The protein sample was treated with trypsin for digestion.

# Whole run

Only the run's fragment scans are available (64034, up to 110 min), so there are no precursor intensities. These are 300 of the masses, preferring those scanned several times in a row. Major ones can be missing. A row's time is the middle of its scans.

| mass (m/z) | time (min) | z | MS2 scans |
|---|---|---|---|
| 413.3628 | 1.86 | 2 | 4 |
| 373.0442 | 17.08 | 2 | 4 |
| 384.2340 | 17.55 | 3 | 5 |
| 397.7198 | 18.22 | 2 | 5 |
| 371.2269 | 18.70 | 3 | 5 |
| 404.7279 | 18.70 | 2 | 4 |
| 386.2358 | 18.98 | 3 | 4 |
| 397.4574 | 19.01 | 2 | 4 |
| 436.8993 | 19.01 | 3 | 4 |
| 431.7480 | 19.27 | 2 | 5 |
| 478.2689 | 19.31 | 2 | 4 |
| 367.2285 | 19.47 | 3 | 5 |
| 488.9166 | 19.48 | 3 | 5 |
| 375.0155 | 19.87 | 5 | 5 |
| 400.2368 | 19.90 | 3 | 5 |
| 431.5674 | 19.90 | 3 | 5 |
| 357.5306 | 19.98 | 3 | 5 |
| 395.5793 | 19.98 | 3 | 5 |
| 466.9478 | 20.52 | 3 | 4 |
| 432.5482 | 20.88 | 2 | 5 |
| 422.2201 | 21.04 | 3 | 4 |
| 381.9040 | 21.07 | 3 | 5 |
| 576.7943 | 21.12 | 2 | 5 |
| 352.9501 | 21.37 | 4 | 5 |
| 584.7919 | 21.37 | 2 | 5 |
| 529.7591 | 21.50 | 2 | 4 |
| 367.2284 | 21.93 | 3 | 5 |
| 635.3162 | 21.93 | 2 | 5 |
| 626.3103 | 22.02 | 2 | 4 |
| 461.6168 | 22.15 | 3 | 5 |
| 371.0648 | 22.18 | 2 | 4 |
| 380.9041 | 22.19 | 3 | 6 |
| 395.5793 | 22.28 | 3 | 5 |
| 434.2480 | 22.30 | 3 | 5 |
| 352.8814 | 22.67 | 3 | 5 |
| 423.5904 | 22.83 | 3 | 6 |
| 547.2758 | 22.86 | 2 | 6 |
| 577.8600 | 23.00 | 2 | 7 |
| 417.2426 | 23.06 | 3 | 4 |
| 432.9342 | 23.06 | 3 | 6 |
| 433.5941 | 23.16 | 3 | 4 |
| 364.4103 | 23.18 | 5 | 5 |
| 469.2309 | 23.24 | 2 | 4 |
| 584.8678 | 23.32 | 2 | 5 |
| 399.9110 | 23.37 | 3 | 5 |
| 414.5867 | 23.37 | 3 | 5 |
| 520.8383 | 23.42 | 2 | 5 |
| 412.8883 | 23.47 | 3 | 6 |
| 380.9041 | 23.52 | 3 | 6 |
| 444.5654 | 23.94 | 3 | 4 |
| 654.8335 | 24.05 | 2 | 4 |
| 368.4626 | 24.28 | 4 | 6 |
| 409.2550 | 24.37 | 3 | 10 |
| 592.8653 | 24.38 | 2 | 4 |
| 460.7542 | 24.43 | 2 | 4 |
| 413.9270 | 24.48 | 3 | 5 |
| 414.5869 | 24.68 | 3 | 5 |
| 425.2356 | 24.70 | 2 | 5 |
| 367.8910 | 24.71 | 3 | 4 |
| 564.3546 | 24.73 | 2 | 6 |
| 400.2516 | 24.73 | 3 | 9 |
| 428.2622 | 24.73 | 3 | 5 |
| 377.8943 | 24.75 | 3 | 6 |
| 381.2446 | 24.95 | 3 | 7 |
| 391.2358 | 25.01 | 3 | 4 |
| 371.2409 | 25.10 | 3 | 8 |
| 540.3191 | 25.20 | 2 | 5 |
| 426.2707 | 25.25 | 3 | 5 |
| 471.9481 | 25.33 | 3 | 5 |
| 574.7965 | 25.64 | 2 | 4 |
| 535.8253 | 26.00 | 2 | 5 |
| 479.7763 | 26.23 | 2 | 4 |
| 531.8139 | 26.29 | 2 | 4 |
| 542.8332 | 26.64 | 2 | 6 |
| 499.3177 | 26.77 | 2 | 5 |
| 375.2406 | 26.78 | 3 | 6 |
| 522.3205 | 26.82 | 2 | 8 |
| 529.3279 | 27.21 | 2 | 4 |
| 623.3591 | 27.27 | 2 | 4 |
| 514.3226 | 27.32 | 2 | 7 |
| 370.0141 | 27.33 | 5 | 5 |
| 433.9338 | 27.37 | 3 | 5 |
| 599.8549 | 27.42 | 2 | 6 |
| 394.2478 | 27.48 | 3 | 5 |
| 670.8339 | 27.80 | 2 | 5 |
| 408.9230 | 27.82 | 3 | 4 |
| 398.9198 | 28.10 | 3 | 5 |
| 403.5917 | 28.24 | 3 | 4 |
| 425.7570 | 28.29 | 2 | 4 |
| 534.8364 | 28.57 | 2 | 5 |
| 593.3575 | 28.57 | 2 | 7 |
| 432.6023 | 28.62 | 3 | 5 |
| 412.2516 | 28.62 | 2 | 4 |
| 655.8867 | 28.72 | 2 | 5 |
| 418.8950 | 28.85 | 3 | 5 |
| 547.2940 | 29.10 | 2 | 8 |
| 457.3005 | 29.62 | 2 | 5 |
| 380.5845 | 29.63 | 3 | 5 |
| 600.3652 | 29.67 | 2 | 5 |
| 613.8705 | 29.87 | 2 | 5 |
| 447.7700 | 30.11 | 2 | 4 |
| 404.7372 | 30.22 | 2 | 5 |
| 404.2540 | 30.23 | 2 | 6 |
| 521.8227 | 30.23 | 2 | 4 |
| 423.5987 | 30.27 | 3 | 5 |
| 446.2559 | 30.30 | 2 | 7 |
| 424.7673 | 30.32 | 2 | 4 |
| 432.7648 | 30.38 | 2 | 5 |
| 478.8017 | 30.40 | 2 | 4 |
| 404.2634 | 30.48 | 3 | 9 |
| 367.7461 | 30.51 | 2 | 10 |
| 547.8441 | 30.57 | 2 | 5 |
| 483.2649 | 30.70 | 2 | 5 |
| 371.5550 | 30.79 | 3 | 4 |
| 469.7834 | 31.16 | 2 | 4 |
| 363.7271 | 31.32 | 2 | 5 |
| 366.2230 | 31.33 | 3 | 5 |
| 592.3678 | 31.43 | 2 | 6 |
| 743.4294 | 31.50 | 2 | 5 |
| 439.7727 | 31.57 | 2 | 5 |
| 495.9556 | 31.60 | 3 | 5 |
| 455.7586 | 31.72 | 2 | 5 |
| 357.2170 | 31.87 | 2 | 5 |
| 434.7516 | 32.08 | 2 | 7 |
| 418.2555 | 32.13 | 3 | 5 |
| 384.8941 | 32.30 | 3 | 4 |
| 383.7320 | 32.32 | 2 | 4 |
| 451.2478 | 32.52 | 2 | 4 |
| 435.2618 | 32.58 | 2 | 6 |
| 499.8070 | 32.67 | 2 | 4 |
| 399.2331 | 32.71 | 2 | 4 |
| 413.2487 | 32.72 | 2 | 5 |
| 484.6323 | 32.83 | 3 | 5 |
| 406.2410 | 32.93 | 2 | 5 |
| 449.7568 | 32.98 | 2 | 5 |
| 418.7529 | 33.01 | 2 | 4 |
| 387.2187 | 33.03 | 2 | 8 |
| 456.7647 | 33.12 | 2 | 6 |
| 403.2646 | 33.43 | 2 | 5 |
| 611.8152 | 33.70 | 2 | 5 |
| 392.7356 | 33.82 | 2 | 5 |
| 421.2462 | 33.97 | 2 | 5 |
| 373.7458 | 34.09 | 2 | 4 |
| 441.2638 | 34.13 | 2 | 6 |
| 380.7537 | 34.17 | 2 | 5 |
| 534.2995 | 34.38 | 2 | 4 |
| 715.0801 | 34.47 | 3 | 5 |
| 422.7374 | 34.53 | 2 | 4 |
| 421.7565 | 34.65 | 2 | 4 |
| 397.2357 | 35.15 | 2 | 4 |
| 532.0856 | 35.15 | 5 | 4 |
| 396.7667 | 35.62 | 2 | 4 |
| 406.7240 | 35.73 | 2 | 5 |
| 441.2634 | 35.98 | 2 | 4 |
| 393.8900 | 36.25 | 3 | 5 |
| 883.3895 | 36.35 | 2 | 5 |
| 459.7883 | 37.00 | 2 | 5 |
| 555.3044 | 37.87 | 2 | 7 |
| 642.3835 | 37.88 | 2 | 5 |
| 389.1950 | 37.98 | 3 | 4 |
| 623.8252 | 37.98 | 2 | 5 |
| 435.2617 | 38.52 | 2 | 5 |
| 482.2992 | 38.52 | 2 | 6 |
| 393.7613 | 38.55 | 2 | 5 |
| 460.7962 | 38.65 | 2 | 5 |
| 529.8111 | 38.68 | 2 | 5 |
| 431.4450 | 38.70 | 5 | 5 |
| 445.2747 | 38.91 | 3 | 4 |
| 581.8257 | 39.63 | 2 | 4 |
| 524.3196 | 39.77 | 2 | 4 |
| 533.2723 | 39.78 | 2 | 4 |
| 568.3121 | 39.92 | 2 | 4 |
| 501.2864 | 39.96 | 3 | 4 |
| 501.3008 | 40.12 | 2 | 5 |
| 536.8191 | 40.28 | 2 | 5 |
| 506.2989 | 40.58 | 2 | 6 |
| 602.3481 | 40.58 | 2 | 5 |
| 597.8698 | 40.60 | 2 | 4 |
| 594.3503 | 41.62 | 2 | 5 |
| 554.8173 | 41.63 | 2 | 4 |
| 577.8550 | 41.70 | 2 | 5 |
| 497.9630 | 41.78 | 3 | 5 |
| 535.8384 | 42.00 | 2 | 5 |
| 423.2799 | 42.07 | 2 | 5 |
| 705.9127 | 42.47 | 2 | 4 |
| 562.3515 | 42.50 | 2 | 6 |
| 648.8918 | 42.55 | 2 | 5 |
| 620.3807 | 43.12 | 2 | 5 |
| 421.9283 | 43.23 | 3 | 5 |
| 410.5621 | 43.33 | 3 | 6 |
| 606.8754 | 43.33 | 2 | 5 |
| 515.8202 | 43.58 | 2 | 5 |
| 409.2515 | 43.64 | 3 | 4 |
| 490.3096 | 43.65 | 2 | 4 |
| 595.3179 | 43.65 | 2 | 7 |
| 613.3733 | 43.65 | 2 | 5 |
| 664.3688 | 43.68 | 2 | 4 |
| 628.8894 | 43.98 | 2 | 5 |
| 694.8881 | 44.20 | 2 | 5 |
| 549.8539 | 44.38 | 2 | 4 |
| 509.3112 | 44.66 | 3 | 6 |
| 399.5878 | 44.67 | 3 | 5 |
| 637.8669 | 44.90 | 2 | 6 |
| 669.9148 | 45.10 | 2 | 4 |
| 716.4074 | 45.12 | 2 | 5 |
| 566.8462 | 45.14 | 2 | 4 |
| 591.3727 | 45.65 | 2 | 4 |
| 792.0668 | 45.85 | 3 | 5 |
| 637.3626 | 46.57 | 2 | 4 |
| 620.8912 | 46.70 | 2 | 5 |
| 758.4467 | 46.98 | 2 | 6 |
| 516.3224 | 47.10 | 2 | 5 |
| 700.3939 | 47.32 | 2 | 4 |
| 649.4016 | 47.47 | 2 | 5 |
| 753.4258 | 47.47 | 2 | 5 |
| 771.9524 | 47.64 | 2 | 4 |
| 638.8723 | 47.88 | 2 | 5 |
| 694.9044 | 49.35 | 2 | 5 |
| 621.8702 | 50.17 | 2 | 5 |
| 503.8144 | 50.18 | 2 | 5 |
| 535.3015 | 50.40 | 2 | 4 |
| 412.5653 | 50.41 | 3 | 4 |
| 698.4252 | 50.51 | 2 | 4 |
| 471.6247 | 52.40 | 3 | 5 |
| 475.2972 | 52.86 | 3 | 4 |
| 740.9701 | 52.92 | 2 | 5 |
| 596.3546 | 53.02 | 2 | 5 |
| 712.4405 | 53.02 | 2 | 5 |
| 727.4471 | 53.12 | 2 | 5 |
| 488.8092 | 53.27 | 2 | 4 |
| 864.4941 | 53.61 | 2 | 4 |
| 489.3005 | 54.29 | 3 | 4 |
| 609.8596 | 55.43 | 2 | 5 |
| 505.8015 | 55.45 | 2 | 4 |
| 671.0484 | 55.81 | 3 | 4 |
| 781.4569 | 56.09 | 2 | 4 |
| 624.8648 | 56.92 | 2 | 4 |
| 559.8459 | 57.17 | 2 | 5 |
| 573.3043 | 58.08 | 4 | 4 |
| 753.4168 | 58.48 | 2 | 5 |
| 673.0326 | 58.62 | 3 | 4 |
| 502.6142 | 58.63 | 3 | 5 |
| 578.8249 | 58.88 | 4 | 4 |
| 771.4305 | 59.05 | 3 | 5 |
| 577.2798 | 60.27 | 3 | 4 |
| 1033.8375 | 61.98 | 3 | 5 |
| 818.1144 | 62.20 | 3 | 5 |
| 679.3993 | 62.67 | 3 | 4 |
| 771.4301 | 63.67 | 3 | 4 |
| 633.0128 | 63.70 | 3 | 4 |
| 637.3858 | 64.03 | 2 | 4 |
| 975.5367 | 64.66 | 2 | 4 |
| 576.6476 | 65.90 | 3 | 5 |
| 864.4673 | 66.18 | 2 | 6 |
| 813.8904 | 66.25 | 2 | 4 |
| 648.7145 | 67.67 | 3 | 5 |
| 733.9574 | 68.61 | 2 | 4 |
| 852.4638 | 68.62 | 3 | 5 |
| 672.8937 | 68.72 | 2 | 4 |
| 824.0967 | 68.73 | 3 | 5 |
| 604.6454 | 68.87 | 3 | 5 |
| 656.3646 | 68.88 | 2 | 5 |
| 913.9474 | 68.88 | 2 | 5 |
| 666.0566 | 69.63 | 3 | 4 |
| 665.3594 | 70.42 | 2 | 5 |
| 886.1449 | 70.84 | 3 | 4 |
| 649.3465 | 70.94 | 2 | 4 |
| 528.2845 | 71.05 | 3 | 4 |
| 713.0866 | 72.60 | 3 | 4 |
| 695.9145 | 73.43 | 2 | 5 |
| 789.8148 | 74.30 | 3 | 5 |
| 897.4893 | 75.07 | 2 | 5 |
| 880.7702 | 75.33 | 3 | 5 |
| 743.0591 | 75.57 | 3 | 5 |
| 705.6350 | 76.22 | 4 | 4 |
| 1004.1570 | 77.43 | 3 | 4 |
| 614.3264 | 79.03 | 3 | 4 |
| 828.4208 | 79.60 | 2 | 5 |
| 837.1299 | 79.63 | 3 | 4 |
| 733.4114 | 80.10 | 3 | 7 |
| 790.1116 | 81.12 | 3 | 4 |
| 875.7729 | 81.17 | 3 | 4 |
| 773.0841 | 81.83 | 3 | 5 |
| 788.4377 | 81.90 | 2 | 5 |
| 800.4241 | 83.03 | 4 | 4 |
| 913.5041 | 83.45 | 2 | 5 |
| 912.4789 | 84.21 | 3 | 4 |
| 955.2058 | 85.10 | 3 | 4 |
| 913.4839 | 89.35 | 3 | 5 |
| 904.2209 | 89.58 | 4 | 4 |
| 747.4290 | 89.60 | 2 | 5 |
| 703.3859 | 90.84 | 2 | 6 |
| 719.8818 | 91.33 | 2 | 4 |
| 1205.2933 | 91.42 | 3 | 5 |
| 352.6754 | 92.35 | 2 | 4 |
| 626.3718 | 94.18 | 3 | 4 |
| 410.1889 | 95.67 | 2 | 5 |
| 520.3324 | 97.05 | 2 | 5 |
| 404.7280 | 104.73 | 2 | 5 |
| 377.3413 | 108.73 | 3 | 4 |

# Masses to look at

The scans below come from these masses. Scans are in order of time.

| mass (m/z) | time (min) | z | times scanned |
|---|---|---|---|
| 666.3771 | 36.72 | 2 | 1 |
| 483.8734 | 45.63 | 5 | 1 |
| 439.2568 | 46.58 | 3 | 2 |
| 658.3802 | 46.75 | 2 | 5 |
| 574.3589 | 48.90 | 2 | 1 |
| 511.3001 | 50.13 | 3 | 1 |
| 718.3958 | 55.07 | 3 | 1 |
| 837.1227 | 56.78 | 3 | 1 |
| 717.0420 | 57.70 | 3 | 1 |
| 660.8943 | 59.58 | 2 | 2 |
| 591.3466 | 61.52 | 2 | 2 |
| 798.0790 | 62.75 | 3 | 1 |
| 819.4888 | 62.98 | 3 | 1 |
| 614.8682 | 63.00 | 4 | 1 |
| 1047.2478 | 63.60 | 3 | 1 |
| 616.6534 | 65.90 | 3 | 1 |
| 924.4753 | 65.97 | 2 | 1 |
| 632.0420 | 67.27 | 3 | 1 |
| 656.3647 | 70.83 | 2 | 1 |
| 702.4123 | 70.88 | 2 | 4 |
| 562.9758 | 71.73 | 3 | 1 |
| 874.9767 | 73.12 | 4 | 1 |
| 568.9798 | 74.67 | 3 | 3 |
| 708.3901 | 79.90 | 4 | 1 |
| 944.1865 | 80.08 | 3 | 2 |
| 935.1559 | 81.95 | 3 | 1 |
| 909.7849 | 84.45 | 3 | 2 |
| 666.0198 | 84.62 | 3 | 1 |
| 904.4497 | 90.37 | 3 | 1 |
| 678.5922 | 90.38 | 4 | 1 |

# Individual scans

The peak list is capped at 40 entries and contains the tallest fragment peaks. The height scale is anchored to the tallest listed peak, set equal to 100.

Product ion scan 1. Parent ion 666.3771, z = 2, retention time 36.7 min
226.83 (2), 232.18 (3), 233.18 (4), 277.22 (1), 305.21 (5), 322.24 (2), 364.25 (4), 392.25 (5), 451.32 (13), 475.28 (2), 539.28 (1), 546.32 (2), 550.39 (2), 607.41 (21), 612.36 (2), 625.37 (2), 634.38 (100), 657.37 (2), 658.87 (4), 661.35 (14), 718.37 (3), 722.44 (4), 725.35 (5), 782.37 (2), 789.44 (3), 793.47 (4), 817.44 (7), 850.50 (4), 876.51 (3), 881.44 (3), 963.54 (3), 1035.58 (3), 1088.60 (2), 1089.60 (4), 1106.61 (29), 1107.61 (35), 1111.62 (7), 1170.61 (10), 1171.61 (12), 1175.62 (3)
Shortlist: {"(tmtpro)-SM(ox)ADGVK(tmtpro)": "99%"}
What each peak is: whole tag (305.21), a1 (364.25), b1 (392.25), y1 (451.32), b2-CH4SO (475.28), b2 (539.28), b3-CH4SO (546.32), y2 (550.39), y3 (607.41), p-CH4SO²⁺ (634.38), p-H2O²⁺ (657.37), b4-CH4SO (661.35), b5-CH4SO (718.37), y4 (722.44), b4 (725.35), b5 (782.37), y5 (793.47), b6-CH4SO (817.44), y6-CH4SO (876.51), b6 (881.44)

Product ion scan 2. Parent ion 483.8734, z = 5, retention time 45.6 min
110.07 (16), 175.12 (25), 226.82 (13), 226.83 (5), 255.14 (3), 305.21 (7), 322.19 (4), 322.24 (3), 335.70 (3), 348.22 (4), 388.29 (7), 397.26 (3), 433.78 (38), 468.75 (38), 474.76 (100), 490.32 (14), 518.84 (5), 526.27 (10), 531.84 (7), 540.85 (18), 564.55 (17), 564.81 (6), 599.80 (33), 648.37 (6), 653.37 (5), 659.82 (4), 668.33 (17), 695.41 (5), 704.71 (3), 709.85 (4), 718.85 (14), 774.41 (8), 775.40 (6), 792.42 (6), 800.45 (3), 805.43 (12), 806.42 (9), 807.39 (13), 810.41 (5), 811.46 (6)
Shortlist: {"(tmtpro)-EK(tmtpro)ITHFDHERIPER": "99%"}
What each peak is: imm. H (110.07), y1 (175.12), whole tag (305.21), y5²⁺ (335.70), b2²⁺ (433.78), y7²⁺ (468.75), b3²⁺ (490.32), y8²⁺ (526.27), b4-H2O²⁺ (531.84), b4²⁺ (540.85), y9²⁺ (599.80), y5-NH3 (653.37), y10-NH3²⁺ (659.82), y10²⁺ (668.33), y11-H2O²⁺ (709.85), y11²⁺ (718.85), y12²⁺ (775.40), b8-NH3²⁺ (800.45)

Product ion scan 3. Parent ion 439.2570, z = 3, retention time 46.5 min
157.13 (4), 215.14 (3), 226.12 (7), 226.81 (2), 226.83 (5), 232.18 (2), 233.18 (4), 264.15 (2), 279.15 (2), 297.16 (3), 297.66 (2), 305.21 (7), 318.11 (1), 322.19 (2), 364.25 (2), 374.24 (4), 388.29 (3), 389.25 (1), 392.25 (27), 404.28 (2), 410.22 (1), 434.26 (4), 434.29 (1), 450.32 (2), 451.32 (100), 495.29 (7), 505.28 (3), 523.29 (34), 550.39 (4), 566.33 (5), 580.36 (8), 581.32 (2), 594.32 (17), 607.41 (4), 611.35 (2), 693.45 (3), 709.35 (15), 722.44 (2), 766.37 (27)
Compared with scan 1, this peptide measures about 15.99 Da lighter. Recurring here: that scan's b1, y1, y2, y3 and y4. Moved by the same mass: scan 1's b2 to 523.29, b4 to 709.35, b5 to 766.37.
Shortlist: {"(tmtpro)-SMADGVK(tmtpro)": "99%"}
What each peak is: whole tag (305.21), MAD internal (318.11), a1 (364.25), b1 (392.25), y1-NH3 (434.29), y1 (451.32), a2 (495.29), b2-H2O (505.28), b2 (523.29), y2 (550.39), a3 (566.33), b3 (594.32), y3 (607.41), b4 (709.35), y4 (722.44), b5 (766.37)

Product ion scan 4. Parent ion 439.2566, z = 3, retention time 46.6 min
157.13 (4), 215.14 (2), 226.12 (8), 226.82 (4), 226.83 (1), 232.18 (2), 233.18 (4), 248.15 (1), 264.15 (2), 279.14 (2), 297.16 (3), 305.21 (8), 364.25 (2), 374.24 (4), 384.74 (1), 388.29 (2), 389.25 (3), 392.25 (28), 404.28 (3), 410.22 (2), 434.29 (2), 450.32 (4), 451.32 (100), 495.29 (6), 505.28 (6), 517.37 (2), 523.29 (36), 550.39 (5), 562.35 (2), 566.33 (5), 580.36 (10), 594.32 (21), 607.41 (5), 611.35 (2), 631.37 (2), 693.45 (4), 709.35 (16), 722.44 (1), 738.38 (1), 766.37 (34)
The same precursor as scan 3 and at about the same time. The peaks in common include that scan's b2, b3, b4, b5, y1, y2, y3 and y4.
Shortlist: {"(tmtpro)-SMADGVK(tmtpro)": "99%"}
What each peak is: whole tag (305.21), a1 (364.25), b1 (392.25), y1-NH3 (434.29), y1 (451.32), a2 (495.29), b2-H2O (505.28), b2 (523.29), y2 (550.39), a3 (566.33), b3 (594.32), y3 (607.41), b4 (709.35), y4 (722.44), a5 (738.38), b5 (766.37)

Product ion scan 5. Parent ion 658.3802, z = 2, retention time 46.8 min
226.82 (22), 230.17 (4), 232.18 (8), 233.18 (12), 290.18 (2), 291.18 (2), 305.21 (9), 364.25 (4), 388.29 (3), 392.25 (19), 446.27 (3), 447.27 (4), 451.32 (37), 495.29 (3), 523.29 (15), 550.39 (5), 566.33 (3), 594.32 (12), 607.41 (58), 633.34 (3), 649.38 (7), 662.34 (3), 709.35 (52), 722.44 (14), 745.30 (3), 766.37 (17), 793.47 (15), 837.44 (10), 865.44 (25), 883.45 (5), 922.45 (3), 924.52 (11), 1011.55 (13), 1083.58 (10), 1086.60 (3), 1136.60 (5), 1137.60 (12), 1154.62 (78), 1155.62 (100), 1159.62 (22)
The same neutral mass as scan 4, in a different charge state and at about the same time. Shared peaks include that scan's b2, b3, b4, b5, y1, y2, y3 and y4.
Shortlist: {"(tmtpro)-SMADGVK(tmtpro)": "99%"}
What each peak is: whole tag (305.21), a1 (364.25), b1 (392.25), y1 (451.32), a2 (495.29), b2 (523.29), y2 (550.39), a3 (566.33), b3 (594.32), y3 (607.41), p-H2O²⁺ (649.38), b4 (709.35), y4 (722.44), b5 (766.37), y5 (793.47), a6 (837.44), b6 (865.44), y6 (924.52)

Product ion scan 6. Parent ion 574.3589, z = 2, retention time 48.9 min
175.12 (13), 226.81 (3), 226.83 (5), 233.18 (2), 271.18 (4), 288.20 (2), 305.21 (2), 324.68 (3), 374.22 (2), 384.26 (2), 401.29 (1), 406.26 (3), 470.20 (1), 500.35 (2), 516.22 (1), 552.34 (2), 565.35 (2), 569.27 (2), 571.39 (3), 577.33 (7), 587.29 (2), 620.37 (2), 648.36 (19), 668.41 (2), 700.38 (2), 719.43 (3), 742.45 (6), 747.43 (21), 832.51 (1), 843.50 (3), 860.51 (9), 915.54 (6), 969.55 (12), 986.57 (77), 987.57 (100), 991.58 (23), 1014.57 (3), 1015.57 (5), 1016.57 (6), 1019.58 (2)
Shortlist: {"(tmtpro)-TGNAVILR": "99%"}
What each peak is: y1 (175.12), y2-NH3 (271.18), y2 (288.20), whole tag (305.21), y3-NH3 (384.26), y3 (401.29), b1 (406.26), y4 (500.35), p-H2O²⁺ (565.35), y5 (571.39), b3 (577.33), a4 (620.37), b4 (648.36), y6-NH3 (668.41), a5 (719.43), y7 (742.45), b5 (747.43), b6 (860.51)

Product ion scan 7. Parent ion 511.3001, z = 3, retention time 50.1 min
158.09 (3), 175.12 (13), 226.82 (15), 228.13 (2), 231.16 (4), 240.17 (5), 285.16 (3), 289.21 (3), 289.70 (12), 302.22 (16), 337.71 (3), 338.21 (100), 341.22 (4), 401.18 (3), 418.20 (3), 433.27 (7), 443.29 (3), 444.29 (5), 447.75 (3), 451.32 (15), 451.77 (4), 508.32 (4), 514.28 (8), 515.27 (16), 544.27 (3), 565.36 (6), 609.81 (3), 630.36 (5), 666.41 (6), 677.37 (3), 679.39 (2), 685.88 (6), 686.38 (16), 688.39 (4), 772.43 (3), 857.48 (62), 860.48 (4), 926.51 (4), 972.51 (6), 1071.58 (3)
Shortlist: {"(tmtpro)-RVN(deam)GGLLVQDR": "99%"}
What each peak is: y1-NH3 (158.09), y1 (175.12), VQ internal (228.13), b1²⁺ (231.16), b3²⁺ (338.21), LVQ internal (341.22), y3-NH3 (401.18), y3 (418.20), b6²⁺ (451.77), b7²⁺ (508.32), y5 (630.36), b10²⁺ (679.39), b5-NH3 (772.43), y8 (857.48), y9 (972.51), y10 (1071.58)

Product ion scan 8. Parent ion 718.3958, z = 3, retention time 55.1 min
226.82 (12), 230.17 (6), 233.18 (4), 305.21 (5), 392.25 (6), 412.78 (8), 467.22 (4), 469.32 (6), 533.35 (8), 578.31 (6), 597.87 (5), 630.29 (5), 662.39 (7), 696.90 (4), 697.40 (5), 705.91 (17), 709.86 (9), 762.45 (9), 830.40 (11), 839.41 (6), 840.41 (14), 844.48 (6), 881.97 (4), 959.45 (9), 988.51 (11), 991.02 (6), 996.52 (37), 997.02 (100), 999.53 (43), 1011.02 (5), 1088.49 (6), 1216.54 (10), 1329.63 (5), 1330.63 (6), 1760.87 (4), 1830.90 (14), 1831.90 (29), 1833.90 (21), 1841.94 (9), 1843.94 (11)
Shortlist: {"(tmtpro)-SK(tmtpro)IQEESLYYER": "99%"}
What each peak is: whole tag (305.21), b1 (392.25), b2²⁺ (412.78), y3 (467.22), b3²⁺ (469.32), b4²⁺ (533.35), b5²⁺ (597.87), y4 (630.29), b6²⁺ (662.39), b7-H2O²⁺ (696.90), b7-H2O²⁺ 13C (697.40), b7²⁺ (705.91), b8²⁺ (762.45), y6 (830.40), y7 (959.45), y8 (1088.49), y9 (1216.54), y10 (1329.63), y10 13C (1330.63)

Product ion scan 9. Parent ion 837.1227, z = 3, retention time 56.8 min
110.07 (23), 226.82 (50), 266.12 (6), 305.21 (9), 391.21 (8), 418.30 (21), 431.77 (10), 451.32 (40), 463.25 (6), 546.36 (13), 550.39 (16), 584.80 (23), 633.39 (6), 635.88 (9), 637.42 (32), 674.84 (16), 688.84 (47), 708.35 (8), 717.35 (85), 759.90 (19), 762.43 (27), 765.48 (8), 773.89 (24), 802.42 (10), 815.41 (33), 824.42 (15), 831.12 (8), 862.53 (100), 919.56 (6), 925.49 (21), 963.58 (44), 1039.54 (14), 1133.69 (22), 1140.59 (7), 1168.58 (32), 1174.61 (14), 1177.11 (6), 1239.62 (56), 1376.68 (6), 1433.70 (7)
Shortlist: {"(tmtpro)-IQSEYNEAHGITPQSVK(tmtpro)": "99%"}
What each peak is: imm. H (110.07), AHG internal (266.12), whole tag (305.21), b1 (418.30), y5²⁺ (431.77), y1 (451.32), b2 (546.36), y2 (550.39), b3 (633.39), y9²⁺ (635.88), y3 (637.42), b9²⁺ (688.84), b10-H2O²⁺ (708.35), b10²⁺ (717.35), b4 (762.43), y4 (765.48), b11²⁺ (773.89), b12-H2O²⁺ (815.41), b12²⁺ (824.42), p-H2O³⁺ (831.12), y5 (862.53), b5 (925.49), y6 (963.58), b6 (1039.54), y8 (1133.69), a7 (1140.59), b7 (1168.58), b8 (1239.62), b9 (1376.68), b10 (1433.70)

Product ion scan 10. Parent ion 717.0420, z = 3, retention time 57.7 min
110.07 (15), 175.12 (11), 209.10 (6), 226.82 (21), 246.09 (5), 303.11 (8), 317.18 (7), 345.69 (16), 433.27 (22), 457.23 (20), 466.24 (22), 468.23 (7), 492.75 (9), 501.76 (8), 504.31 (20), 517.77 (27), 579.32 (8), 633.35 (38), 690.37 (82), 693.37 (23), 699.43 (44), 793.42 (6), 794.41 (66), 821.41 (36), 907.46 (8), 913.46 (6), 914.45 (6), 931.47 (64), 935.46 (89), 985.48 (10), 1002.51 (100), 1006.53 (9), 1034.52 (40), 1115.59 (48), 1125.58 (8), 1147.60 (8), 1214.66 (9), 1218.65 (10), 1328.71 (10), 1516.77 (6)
Shortlist: {"(tmtpro)-QAEGMNVIAHTNYQIR": "99%"}
What each peak is: imm. H (110.07), y1 (175.12), AH internal (209.10), MN internal (246.09), GMN internal (303.11), b1 (433.27), y7-H2O²⁺ (457.23), y7²⁺ (466.24), y8-H2O²⁺ (492.75), y8²⁺ (501.76), b2 (504.31), y4 (579.32), b3 (633.35), b4 (690.37), y5 (693.37), a5 (793.42), y6 (794.41), b5 (821.41), a6 (907.46), y7-H2O (913.46), y7-NH3 (914.45), y7 (931.47), b6 (935.46), y8-NH3 (985.48), y8 (1002.51), a7 (1006.53), b7 (1034.52), y9 (1115.59), b8 (1147.60), y10 (1214.66), b9 (1218.65), y11 (1328.71), y13 (1516.77)

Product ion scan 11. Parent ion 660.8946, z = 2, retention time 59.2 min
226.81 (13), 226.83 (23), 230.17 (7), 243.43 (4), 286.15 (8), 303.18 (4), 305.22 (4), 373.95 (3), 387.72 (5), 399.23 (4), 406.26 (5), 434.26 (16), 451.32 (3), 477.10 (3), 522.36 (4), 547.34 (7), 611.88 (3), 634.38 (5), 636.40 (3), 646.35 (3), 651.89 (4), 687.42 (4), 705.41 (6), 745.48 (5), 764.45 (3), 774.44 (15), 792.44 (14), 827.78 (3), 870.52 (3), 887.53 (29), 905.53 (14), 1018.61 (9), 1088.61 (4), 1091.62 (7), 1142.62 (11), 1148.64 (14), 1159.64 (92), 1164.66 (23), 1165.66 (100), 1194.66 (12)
Shortlist: {"(tmtpro)-EISASLIQR": "99%"}
What each peak is: y2-NH3 (286.15), y2 (303.18), whole tag (305.22), y7²⁺ (387.72), y3-NH3 (399.23), a1 (406.26), b1 (434.26), b2 (547.34), b3 (634.38), p-H2O²⁺ (651.89), y6 (687.42), b4 (705.41), y7 (774.44), b5 (792.44), y8 (887.53), b6 (905.53), b7 (1018.61)

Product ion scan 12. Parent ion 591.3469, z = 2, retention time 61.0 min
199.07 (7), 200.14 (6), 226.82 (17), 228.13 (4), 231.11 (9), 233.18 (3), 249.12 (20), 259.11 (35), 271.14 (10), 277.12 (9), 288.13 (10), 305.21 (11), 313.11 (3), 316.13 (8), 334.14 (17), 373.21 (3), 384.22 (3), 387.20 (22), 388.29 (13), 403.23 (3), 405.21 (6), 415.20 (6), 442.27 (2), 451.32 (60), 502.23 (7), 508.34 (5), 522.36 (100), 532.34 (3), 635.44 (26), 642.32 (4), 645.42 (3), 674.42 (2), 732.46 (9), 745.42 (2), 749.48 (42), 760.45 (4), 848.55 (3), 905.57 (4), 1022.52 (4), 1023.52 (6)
Shortlist: {"EFGVNLAK(tmtpro)": "99%"}
What each peak is: NL-CO internal (200.14), NL internal (228.13), a2 (249.12), b2-H2O (259.11), GVN internal (271.14), b2 (277.12), whole tag (305.21), b3-H2O (316.13), b3 (334.14), GVNL internal (384.22), b4-H2O (415.20), y1 (451.32), y2 (522.36), y3 (635.44), b6-H2O (642.32), y4-NH3 (732.46), y4 (749.48), y5 (848.55), y6 (905.57)

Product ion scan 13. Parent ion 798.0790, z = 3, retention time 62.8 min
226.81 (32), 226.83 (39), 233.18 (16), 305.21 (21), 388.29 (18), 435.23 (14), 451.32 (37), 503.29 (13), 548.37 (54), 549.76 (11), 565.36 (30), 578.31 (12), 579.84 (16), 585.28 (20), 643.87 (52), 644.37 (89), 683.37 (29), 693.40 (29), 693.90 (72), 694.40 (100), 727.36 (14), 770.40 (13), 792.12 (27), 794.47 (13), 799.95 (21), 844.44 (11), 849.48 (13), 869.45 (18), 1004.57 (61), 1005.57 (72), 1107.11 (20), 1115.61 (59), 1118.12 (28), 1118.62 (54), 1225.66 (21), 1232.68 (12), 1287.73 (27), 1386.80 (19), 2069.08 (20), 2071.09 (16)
Shortlist: {"(tmtpro)-TNYWGGDAASEVTTSPK(tmtpro)": "90%"}
What each peak is: whole tag (305.21), y1 (451.32), y2 (548.37), b3 (683.37), b4 (869.45)
Another precursor seems to contribute: (tmtpro)-SGEK(tmtpro)FEVPNVENK(tmtpro)/3 at m/z 797.12, with y2 (565.36), b3 (578.31), y3 (694.40), y6 (1004.57), y8 (1232.68)

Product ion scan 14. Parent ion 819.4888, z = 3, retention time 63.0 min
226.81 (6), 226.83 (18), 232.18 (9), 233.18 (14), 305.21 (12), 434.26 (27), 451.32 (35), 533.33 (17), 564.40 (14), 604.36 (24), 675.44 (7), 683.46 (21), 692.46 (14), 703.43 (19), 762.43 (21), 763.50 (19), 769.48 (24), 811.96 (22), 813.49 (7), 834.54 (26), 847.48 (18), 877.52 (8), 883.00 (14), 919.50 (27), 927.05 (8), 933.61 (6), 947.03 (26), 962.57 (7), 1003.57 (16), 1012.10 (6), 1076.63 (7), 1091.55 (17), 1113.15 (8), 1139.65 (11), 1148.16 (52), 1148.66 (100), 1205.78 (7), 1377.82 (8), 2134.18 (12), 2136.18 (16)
Shortlist: {"(tmtpro)-EVAVTDGDK(tmtpro)VAAQIK(tmtpro)": "99%"}
What each peak is: whole tag (305.21), b1 (434.26), y1 (451.32), b2 (533.33), y2 (564.40), b3 (604.36), y3-NH3 (675.44), y7²⁺ (683.46), y3 (692.46), b4 (703.43), b9²⁺ (762.43), y4 (763.50), y9²⁺ (769.48), b10²⁺ (811.96), p-H2O³⁺ (813.49), y5 (834.54), b11²⁺ (847.48), y11²⁺ (877.52), b12²⁺ (883.00), b6 (919.50), y12²⁺ (927.05), y6 (933.61), b13²⁺ (947.03), y13²⁺ (962.57), b14²⁺ (1003.57), y14²⁺ (1012.10), b8 (1091.55)

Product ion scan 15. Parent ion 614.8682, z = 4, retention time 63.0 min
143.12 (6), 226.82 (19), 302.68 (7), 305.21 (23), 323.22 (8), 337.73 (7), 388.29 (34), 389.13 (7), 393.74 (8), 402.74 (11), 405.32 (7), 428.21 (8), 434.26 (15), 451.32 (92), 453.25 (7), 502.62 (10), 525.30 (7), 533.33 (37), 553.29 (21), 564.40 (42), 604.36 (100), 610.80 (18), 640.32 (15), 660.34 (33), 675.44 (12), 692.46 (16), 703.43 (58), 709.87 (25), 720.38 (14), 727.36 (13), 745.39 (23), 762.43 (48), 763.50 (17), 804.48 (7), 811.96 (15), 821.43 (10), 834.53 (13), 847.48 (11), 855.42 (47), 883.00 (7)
The same neutral mass as scan 14, at another charge and at about the same time. Recurring here: scan 14's b10²⁺, b11²⁺, b12²⁺, y1, y2, y3, y4 and y5.
Shortlist: {"(tmtpro)-EVAVTDGDK(tmtpro)VAAQIK(tmtpro)": "99%"}
What each peak is: whole tag (305.21), TDGD internal (389.13), b1 (434.26), y1 (451.32), b2 (533.33), y2 (564.40), b3 (604.36), y3-NH3 (675.44), y3 (692.46), b4 (703.43), DGDK(tmtpro) internal (720.38), b9²⁺ (762.43), y4 (763.50), b5 (804.48), b10²⁺ (811.96), y5 (834.53), b11²⁺ (847.48), b12²⁺ (883.00)

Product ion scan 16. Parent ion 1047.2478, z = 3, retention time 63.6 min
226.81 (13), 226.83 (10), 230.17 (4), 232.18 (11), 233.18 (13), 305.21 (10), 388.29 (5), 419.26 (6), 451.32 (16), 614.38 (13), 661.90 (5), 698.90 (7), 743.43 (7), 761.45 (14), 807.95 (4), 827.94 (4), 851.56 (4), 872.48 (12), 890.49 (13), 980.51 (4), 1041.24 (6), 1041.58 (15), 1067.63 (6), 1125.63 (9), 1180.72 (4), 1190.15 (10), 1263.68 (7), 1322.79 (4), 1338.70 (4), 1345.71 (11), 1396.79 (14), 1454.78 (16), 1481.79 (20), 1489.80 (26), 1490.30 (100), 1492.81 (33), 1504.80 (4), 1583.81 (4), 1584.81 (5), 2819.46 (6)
Shortlist: {"(tmtpro)-NK(tmtpro)SEITDEEYK(tmtpro)EFYK(tmtpro)": "99%"}
What each peak is: whole tag (305.21), b1 (419.26), y1 (451.32), y2 (614.38), y5²⁺ (661.90), b7²⁺ (698.90), y6²⁺ (743.43), y3 (761.45), y7²⁺ (807.95), b9²⁺ (827.94), b2 (851.56), y8²⁺ (872.48), y4 (890.49), y10²⁺ (980.51), p-H2O³⁺ (1041.24), p-NH3³⁺ (1041.58), b4 (1067.63), b11²⁺ (1125.63), b5 (1180.72), b12²⁺ (1190.15), b13²⁺ (1263.68), y5 (1322.79), b7 (1396.79)

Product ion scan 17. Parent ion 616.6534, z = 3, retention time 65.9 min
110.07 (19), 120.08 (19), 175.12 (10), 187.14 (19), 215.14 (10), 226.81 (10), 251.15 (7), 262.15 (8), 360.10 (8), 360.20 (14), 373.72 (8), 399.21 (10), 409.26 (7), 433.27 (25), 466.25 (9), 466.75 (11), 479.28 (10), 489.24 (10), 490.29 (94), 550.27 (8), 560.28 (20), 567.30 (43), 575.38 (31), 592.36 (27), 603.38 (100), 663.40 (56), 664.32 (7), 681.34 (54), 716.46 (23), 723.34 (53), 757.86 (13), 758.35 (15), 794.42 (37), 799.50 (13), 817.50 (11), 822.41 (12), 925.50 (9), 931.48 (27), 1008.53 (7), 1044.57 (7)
Shortlist: {"(tmtpro)-SSLAFDTVYAEGQR": "99%"}
What each peak is: imm. F (120.08), y1 (175.12), y3 (360.20), b2 (479.28), y4 (489.24), y5 (560.28), b3 (592.36), b4 (663.40), y6 (723.34), y7 (822.41), b6 (925.50), b7-H2O (1008.53)
Another precursor seems to contribute: (tmtpro)-QGLITLQDDELHINPAHSR/4 at m/z 616.08, with y2 (262.15), y3 (399.21), b2 (490.29), y5 (567.30), b3 (603.38), y6 (681.34), b4 (716.46), y7 (794.42), y8 (931.48), y9 (1044.57)

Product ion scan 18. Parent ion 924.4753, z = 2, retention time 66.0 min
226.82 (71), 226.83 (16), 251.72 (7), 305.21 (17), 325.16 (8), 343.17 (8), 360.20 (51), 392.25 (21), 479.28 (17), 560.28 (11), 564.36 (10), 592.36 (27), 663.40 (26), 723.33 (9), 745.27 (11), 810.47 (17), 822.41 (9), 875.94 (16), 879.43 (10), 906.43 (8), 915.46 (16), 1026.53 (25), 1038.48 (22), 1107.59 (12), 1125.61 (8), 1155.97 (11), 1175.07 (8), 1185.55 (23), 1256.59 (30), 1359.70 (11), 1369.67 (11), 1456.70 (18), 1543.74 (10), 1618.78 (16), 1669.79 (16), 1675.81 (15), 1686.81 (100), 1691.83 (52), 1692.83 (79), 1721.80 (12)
Same neutral mass as scan 17, in a different charge state and at about the same time. The peaks in common include scan 17's b2, b3, b4, y3, y5, y6 and y7.
Shortlist: {"(tmtpro)-SSLAFDTVYAEGQR": "99%"}
What each peak is: whole tag (305.21), y3-NH3 (343.17), y3 (360.20), b1 (392.25), b2 (479.28), y5 (560.28), a3 (564.36), b3 (592.36), b4 (663.40), y6 (723.33), b5 (810.47), y7 (822.41), y8-NH3 (906.43), p-H2O²⁺ (915.46), b7 (1026.53), y9 (1038.48), b8-H2O (1107.59), b8 (1125.61), y10 (1185.55), y11 (1256.59), b10 (1359.70), y12 (1369.67), y13 (1456.70)

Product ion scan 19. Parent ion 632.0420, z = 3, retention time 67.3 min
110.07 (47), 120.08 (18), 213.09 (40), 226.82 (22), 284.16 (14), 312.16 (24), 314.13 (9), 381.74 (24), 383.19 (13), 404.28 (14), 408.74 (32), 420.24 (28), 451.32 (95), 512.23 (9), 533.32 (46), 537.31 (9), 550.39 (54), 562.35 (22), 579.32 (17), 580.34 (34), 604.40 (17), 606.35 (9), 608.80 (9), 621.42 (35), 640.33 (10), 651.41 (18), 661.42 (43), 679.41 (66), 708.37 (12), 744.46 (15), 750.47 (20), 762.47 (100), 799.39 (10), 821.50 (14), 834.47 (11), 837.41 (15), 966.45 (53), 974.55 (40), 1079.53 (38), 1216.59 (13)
Shortlist: {"(tmtpro)-VGTVTPN(deam)VAEAVK(tmtpro)": "95%"}
What each peak is: PN(deam) internal (213.09), PN(deam)V internal (312.16), TPN(deam) internal (314.13), PN(deam)VA internal (383.19), b1 (404.28), y1 (451.32), PN(deam)VAE internal (512.23), y2 (550.39), b3 (562.35), y3-NH3 (604.40), y3 (621.42), b4 (661.42), b5-H2O (744.46), y4 (750.47), b5 (762.47), y5 (821.50), b7 (974.55)

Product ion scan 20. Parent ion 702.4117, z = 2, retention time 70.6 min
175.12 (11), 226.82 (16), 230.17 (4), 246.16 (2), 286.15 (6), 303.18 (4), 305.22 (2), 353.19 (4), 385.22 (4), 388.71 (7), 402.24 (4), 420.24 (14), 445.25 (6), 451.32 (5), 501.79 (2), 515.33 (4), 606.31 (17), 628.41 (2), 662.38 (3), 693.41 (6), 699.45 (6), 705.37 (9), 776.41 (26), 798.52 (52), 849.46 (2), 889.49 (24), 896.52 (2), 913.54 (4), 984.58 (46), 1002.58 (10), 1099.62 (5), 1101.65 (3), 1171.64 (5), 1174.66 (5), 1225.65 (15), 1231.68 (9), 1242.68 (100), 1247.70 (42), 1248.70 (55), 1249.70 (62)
Shortlist: {"(tmtpro)-DADVALLVGAR": "99%"}
What each peak is: y1 (175.12), y2 (246.16), y3-NH3 (286.15), y3 (303.18), whole tag (305.22), y4-NH3 (385.22), y4 (402.24), b1 (420.24), y5 (515.33), b3 (606.31), y6 (628.41), p-H2O²⁺ (693.41), y7 (699.45), b4 (705.37), b5 (776.41), y8 (798.52), b6 (889.49), y9-NH3 (896.52), y9 (913.54), y10 (984.58), b7 (1002.58), b8 (1101.65)

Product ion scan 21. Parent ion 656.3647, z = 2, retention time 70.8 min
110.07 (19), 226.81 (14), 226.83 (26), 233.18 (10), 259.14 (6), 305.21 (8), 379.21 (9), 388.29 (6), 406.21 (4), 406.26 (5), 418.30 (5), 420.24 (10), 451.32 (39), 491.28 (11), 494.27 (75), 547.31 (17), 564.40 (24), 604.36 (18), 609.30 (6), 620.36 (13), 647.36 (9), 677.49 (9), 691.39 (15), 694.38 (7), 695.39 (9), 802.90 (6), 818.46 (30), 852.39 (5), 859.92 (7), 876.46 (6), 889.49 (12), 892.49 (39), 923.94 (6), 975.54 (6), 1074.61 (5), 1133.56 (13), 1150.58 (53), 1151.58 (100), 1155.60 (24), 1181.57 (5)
Shortlist: {"(tmtpro)-DAIVDAFTR": "99%"}
What each peak is: y2-NH3 (259.14), whole tag (305.21), y3-NH3 (406.21), b1 (420.24), b2 (491.28), y4 (494.27), b3 (604.36), y5 (609.30), p-H2O²⁺ (647.36), b5 (818.46), b6 (889.49), y8 (892.49)

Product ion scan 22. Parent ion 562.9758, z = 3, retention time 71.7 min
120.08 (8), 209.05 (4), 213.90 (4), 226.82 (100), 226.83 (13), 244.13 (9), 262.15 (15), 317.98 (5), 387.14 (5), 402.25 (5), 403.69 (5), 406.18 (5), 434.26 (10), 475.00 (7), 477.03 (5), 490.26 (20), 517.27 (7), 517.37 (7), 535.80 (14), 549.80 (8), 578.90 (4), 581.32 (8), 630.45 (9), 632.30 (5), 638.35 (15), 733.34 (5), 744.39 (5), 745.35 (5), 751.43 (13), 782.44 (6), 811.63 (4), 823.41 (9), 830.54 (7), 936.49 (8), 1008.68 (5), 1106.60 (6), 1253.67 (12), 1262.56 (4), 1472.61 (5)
Shortlist: {"(tmtpro)-EFGLLD(-h2o)HVVESR": "45%", "(tmtpro)-EFGLID(-h2o)HVVESR": "45%"}
What each peak is for the first candidate: imm. F (120.08), y2 (262.15), y7-NH3²⁺ (403.69), b1 (434.26), y4 (490.26), b7²⁺ (549.80), b2 (581.32), b3 (638.35), b4 (751.43), y7 (823.41), y8 (936.49), y10 (1106.60), y11 (1253.67)

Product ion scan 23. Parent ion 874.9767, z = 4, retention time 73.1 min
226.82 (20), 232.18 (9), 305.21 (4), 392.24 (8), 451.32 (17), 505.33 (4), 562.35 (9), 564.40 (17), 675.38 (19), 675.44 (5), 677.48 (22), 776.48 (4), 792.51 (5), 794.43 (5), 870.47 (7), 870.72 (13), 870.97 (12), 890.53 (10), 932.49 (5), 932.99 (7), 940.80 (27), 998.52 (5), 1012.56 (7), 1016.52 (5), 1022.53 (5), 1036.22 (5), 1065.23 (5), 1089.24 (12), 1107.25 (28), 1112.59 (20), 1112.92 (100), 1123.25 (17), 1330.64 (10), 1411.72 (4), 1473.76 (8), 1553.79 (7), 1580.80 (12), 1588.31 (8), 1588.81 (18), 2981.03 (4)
Shortlist: {"(tmtpro)-SLGITNPEEIDRYSLRQEANNDILK(tmtpro)": "99%"}
What each peak is: whole tag (305.21), b1 (392.24), y1 (451.32), b2 (505.33), b3 (562.35), y2 (564.40), y14³⁺ (675.38), b4 (675.44), y3 (677.48), b5 (776.48), y4 (792.51), y17³⁺ (794.43), p-H2O⁴⁺ (870.47), p-NH3⁴⁺ (870.72), p-NH3⁴⁺ 13C (870.97), b6 (890.53), b22³⁺ (940.80), y14²⁺ (1012.56), y21²⁺ (1411.72), b11 (1473.76)

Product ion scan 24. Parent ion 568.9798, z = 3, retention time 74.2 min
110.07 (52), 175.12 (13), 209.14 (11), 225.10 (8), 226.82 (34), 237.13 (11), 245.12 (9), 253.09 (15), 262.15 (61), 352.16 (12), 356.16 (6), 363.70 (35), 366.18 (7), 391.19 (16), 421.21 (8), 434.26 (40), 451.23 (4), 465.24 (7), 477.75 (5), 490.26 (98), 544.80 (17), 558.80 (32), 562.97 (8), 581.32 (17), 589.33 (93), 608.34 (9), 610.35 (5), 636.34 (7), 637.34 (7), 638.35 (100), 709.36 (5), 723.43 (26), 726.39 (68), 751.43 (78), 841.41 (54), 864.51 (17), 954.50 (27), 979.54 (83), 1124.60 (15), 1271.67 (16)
Shortlist: {"(tmtpro)-EFGLLDHVVESR": "50%", "(tmtpro)-EFGLIDHVVESR": "50%"}
What each peak is for the first candidate: imm. H (110.07), y1 (175.12), HV-CO internal (209.14), DH-CO internal (225.10), HV internal (237.13), y2-NH3 (245.12), DH internal (253.09), y2 (262.15), DHV internal (352.16), y6²⁺ (363.70), LDH internal (366.18), y3 (391.19), y7²⁺ (421.21), b1 (434.26), DHVV internal (451.23), LDHV internal (465.24), y8²⁺ (477.75), y4 (490.26), b7²⁺ (558.80), p-H2O³⁺ (562.97), b2 (581.32), y5 (589.33), b8²⁺ (608.34), a3 (610.35), y11²⁺ (636.34), b3 (638.35), y6-NH3 (709.36), a4 (723.43), y6 (726.39), b4 (751.43), y7 (841.41), b5 (864.51), y8 (954.50), b6 (979.54), y10 (1124.60), y11 (1271.67)

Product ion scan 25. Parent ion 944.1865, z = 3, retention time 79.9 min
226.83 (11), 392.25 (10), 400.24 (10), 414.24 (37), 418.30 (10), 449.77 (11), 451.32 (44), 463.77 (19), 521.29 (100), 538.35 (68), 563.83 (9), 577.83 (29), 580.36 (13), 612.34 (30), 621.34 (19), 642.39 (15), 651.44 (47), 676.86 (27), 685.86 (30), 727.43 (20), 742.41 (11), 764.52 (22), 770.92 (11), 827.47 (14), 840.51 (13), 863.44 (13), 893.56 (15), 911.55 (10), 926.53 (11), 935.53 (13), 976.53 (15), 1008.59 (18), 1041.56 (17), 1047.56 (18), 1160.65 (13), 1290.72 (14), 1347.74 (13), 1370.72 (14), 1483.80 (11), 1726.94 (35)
Shortlist: {"(tmtpro)-ISHGQVDLSELGPNADELLSK(tmtpro)": "99%"}
What each peak is: b5²⁺ (414.24), b1 (418.30), y1 (451.32), b6²⁺ (463.77), b7²⁺ (521.29), y2 (538.35), b8²⁺ (577.83), b9-H2O²⁺ (612.34), b9²⁺ (621.34), b3 (642.39), y3 (651.44), b10-H2O²⁺ (676.86), b10²⁺ (685.86), b11²⁺ (742.41), y4 (764.52), b12²⁺ (770.92), b5 (827.47), y5 (893.56), b6 (926.53), y6 (1008.59), b7 (1041.56), y9 (1290.72), y10 (1347.74), b10 (1370.72), b11 (1483.80)
Another precursor seems to contribute: (tmtpro)-SVEENLALFEK(tmtpro)/2 at m/z 944.04, with y2 (580.36), y3 (727.43), y4 (840.51), b5 (863.44), y5 (911.55), b6 (976.53), b7 (1047.56), b8 (1160.65)

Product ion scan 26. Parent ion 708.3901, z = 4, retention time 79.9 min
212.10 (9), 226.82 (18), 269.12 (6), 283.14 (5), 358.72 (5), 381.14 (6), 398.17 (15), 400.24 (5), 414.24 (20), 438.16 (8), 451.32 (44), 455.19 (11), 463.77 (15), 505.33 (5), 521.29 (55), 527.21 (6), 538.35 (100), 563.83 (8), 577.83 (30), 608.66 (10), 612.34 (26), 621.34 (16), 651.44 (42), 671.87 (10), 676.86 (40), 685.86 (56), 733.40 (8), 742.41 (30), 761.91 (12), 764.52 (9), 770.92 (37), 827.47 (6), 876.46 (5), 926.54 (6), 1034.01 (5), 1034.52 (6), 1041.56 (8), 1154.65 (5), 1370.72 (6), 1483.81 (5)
Same neutral mass as scan 25, at another charge and at about the same time. Shared peaks include scan 25's b10²⁺, b11, b11²⁺, b12²⁺, y1, y2, y3 and y4.
Shortlist: {"(tmtpro)-ISHGQVDLSELGPNADELLSK(tmtpro)": "99%"}
What each peak is: PN internal (212.10), GPN internal (269.12), PNA internal (283.14), PNAD internal (398.17), b5²⁺ (414.24), y1 (451.32), b6²⁺ (463.77), b2 (505.33), b7²⁺ (521.29), PNADE internal (527.21), y2 (538.35), b8²⁺ (577.83), b9-H2O²⁺ (612.34), b9²⁺ (621.34), y3 (651.44), b10-H2O²⁺ (676.86), b10²⁺ (685.86), b11-H2O²⁺ (733.40), b11²⁺ (742.41), b12-H2O²⁺ (761.91), y4 (764.52), b12²⁺ (770.92), b5 (827.47), b14²⁺ (876.46), b6 (926.54), b17²⁺ (1034.01), b17²⁺ 13C (1034.52), b7 (1041.56), b8 (1154.65), b10 (1370.72), b11 (1483.81)

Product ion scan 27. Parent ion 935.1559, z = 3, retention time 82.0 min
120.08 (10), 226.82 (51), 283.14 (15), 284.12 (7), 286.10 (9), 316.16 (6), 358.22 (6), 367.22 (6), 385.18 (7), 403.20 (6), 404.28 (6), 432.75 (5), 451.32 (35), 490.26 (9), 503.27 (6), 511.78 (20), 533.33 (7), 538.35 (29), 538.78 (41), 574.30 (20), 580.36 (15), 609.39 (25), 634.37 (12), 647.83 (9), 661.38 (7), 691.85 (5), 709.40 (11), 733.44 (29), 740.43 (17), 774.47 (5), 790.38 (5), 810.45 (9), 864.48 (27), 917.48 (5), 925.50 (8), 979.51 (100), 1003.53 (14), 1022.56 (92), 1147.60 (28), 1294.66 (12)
Shortlist: {"(tmtpro)-VETVMDPAFSESAIPGQMASK(tmtpro)": "99%"}
What each peak is: imm. F (120.08), PGQ internal (283.14), DPA internal (284.12), PAF internal (316.16), PAFS internal (403.20), b1 (404.28), y1 (451.32), y7-NH3²⁺ (503.27), y7²⁺ (511.78), b2 (533.33), y2 (538.35), y3 (609.39), b3 (634.37), b4 (733.44), y4 (740.43), b5 (864.48), y6 (925.50), b6 (979.51), y7 (1022.56), b8 (1147.60), b9 (1294.66)

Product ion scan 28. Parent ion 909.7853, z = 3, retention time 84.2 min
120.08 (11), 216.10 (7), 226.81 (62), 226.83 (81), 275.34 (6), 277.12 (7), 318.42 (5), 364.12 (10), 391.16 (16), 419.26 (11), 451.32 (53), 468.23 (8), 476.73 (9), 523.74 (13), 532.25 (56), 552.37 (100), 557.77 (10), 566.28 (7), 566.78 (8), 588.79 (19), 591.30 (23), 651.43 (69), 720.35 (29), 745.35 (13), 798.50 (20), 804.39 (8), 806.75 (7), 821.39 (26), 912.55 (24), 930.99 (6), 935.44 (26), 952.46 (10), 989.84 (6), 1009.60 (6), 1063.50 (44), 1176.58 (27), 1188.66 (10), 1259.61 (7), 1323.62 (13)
Shortlist: {"(tmtpro)-NGDETNQLM(ox)SEFENFVTK(tmtpro)": "99%"}
What each peak is: imm. F (120.08), TN internal (216.10), EF internal (277.12), M(ox)SE internal (364.12), FEN internal (391.16), b1 (419.26), y1 (451.32), y2 (552.37), b3 (591.30), y3 (651.43), b4 (720.35), y4 (798.50), b5 (821.39), y5 (912.55), b6 (935.44), b7 (1063.50), b8 (1176.58), y7 (1188.66), b9-CH4SO (1259.61), b9 (1323.62)

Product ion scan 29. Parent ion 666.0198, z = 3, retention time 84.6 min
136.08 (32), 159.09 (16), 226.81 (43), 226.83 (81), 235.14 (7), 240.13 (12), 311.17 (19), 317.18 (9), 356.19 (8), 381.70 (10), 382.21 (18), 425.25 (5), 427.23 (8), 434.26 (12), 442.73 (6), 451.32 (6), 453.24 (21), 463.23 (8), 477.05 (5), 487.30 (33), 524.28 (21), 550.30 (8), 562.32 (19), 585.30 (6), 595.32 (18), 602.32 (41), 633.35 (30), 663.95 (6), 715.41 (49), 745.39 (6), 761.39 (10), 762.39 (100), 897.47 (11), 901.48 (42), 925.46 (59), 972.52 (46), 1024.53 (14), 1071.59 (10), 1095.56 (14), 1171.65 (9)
Shortlist: {"(tmtpro)-EQAEYVAWLDAQLR": "99%"}
What each peak is: imm. Y (136.08), imm. W (159.09), b1 (434.26), y7-NH3²⁺ (442.73), y4 (487.30), b2 (562.32), y5-NH3 (585.30), y5 (602.32), b3 (633.35), y6 (715.41), b4 (762.39), a5 (897.47), y7 (901.48), b5 (925.46), y8 (972.52), b6 (1024.53), y9 (1071.59), b7 (1095.56)

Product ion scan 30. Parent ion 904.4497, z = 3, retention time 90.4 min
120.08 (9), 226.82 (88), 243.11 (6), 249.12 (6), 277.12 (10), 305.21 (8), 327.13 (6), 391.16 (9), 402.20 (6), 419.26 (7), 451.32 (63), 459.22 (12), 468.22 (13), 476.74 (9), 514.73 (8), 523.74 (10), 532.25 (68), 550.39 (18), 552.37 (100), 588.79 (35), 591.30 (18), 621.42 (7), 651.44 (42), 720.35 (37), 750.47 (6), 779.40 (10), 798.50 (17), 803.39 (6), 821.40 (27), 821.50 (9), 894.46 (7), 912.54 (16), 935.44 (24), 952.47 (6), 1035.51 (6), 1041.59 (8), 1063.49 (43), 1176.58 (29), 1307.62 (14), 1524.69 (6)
Relative to scan 28, the neutral mass is about 16.01 Da lighter. Shared peaks include scan 28's b6, b7, b8, y1, y2, y3, y4 and y5. Shifted by that mass: that scan's b9 to 1307.62.
Shortlist: {"(tmtpro)-NGDETNQLMSEFENFVTK(tmtpro)": "99%"}
What each peak is: imm. F (120.08), NQ internal (243.11), EF-CO internal (249.12), EF internal (277.12), whole tag (305.21), FEN internal (391.16), b1 (419.26), y1 (451.32), y2 (552.37), b3 (591.30), y3 (651.44), b4 (720.35), y4 (798.50), b5-H2O (803.39), b5 (821.40), y5 (912.54), b6 (935.44), a7 (1035.51), y6 (1041.59), b7 (1063.49), b8 (1176.58), b9 (1307.62)
Another precursor seems to contribute: (tmtpro)-GM(ox)NTAVGDEGGYAPNLGSNAEALAVIAEAVK(tmtpro)/4 at m/z 904.22, with y2 (550.39), y3 (621.42), y4 (750.47), y5 (821.50), b6 (894.46)

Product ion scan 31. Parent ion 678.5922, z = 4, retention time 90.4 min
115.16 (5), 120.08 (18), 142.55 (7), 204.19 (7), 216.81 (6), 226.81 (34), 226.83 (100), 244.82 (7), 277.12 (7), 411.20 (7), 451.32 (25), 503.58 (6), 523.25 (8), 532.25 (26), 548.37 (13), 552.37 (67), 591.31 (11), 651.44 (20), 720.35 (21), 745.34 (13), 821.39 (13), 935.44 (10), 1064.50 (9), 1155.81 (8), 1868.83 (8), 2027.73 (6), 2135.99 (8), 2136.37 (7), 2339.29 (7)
Same neutral mass as scan 30, in a different charge state and at about the same time. Shared peaks include scan 30's b3, b4, b5, b6, y1, y2 and y3.
Shortlist: {"(tmtpro)-NGDETNQLMSEFENFVTK(tmtpro)": "90%"}
What each peak is: imm. F (120.08), y1 (451.32), y2 (552.37), b3 (591.31), y3 (651.44), b4 (720.35), b5 (821.39), b6 (935.44)

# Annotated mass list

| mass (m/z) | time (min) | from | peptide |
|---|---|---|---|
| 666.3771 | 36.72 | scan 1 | (tmtpro)-SM(ox)ADGVK(tmtpro) |
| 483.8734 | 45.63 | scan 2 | (tmtpro)-EK(tmtpro)ITHFDHERIPER |
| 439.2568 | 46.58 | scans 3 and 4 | (tmtpro)-SMADGVK(tmtpro) |
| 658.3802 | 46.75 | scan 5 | (tmtpro)-SMADGVK(tmtpro) |
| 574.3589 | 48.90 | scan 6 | (tmtpro)-TGNAVILR |
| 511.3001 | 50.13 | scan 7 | (tmtpro)-RVN(deam)GGLLVQDR |
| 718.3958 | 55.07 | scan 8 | (tmtpro)-SK(tmtpro)IQEESLYYER |
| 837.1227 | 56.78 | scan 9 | (tmtpro)-IQSEYNEAHGITPQSVK(tmtpro) |
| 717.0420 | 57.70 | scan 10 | (tmtpro)-QAEGMNVIAHTNYQIR |
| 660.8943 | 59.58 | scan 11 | (tmtpro)-EISASLIQR |
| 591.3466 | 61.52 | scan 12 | EFGVNLAK(tmtpro) |
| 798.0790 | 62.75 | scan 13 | (tmtpro)-TNYWGGDAASEVTTSPK(tmtpro) |
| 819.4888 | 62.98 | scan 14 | (tmtpro)-EVAVTDGDK(tmtpro)VAAQIK(tmtpro) |
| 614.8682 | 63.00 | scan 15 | (tmtpro)-EVAVTDGDK(tmtpro)VAAQIK(tmtpro) |
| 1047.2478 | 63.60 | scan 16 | (tmtpro)-NK(tmtpro)SEITDEEYK(tmtpro)EFYK(tmtpro) |
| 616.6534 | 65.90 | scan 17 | (tmtpro)-SSLAFDTVYAEGQR |
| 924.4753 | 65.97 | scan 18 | (tmtpro)-SSLAFDTVYAEGQR |
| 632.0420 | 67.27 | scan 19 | (tmtpro)-VGTVTPN(deam)VAEAVK(tmtpro) |
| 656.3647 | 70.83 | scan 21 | (tmtpro)-DAIVDAFTR |
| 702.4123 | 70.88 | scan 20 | (tmtpro)-DADVALLVGAR |
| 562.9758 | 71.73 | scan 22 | (tmtpro)-EFGLLD(-h2o)HVVESR (I or L uncertain) |
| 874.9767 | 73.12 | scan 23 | (tmtpro)-SLGITNPEEIDRYSLRQEANNDILK(tmtpro) |
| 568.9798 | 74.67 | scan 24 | (tmtpro)-EFGLLDHVVESR (I or L uncertain) |
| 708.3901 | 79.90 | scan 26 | (tmtpro)-ISHGQVDLSELGPNADELLSK(tmtpro) |
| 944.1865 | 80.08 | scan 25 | (tmtpro)-ISHGQVDLSELGPNADELLSK(tmtpro) |
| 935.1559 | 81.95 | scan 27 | (tmtpro)-VETVMDPAFSESAIPGQMASK(tmtpro) |
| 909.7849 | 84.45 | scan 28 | (tmtpro)-NGDETNQLM(ox)SEFENFVTK(tmtpro) |
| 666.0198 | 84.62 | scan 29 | (tmtpro)-EQAEYVAWLDAQLR |
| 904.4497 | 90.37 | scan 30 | (tmtpro)-NGDETNQLMSEFENFVTK(tmtpro) |
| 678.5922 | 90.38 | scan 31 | (tmtpro)-NGDETNQLMSEFENFVTK(tmtpro) |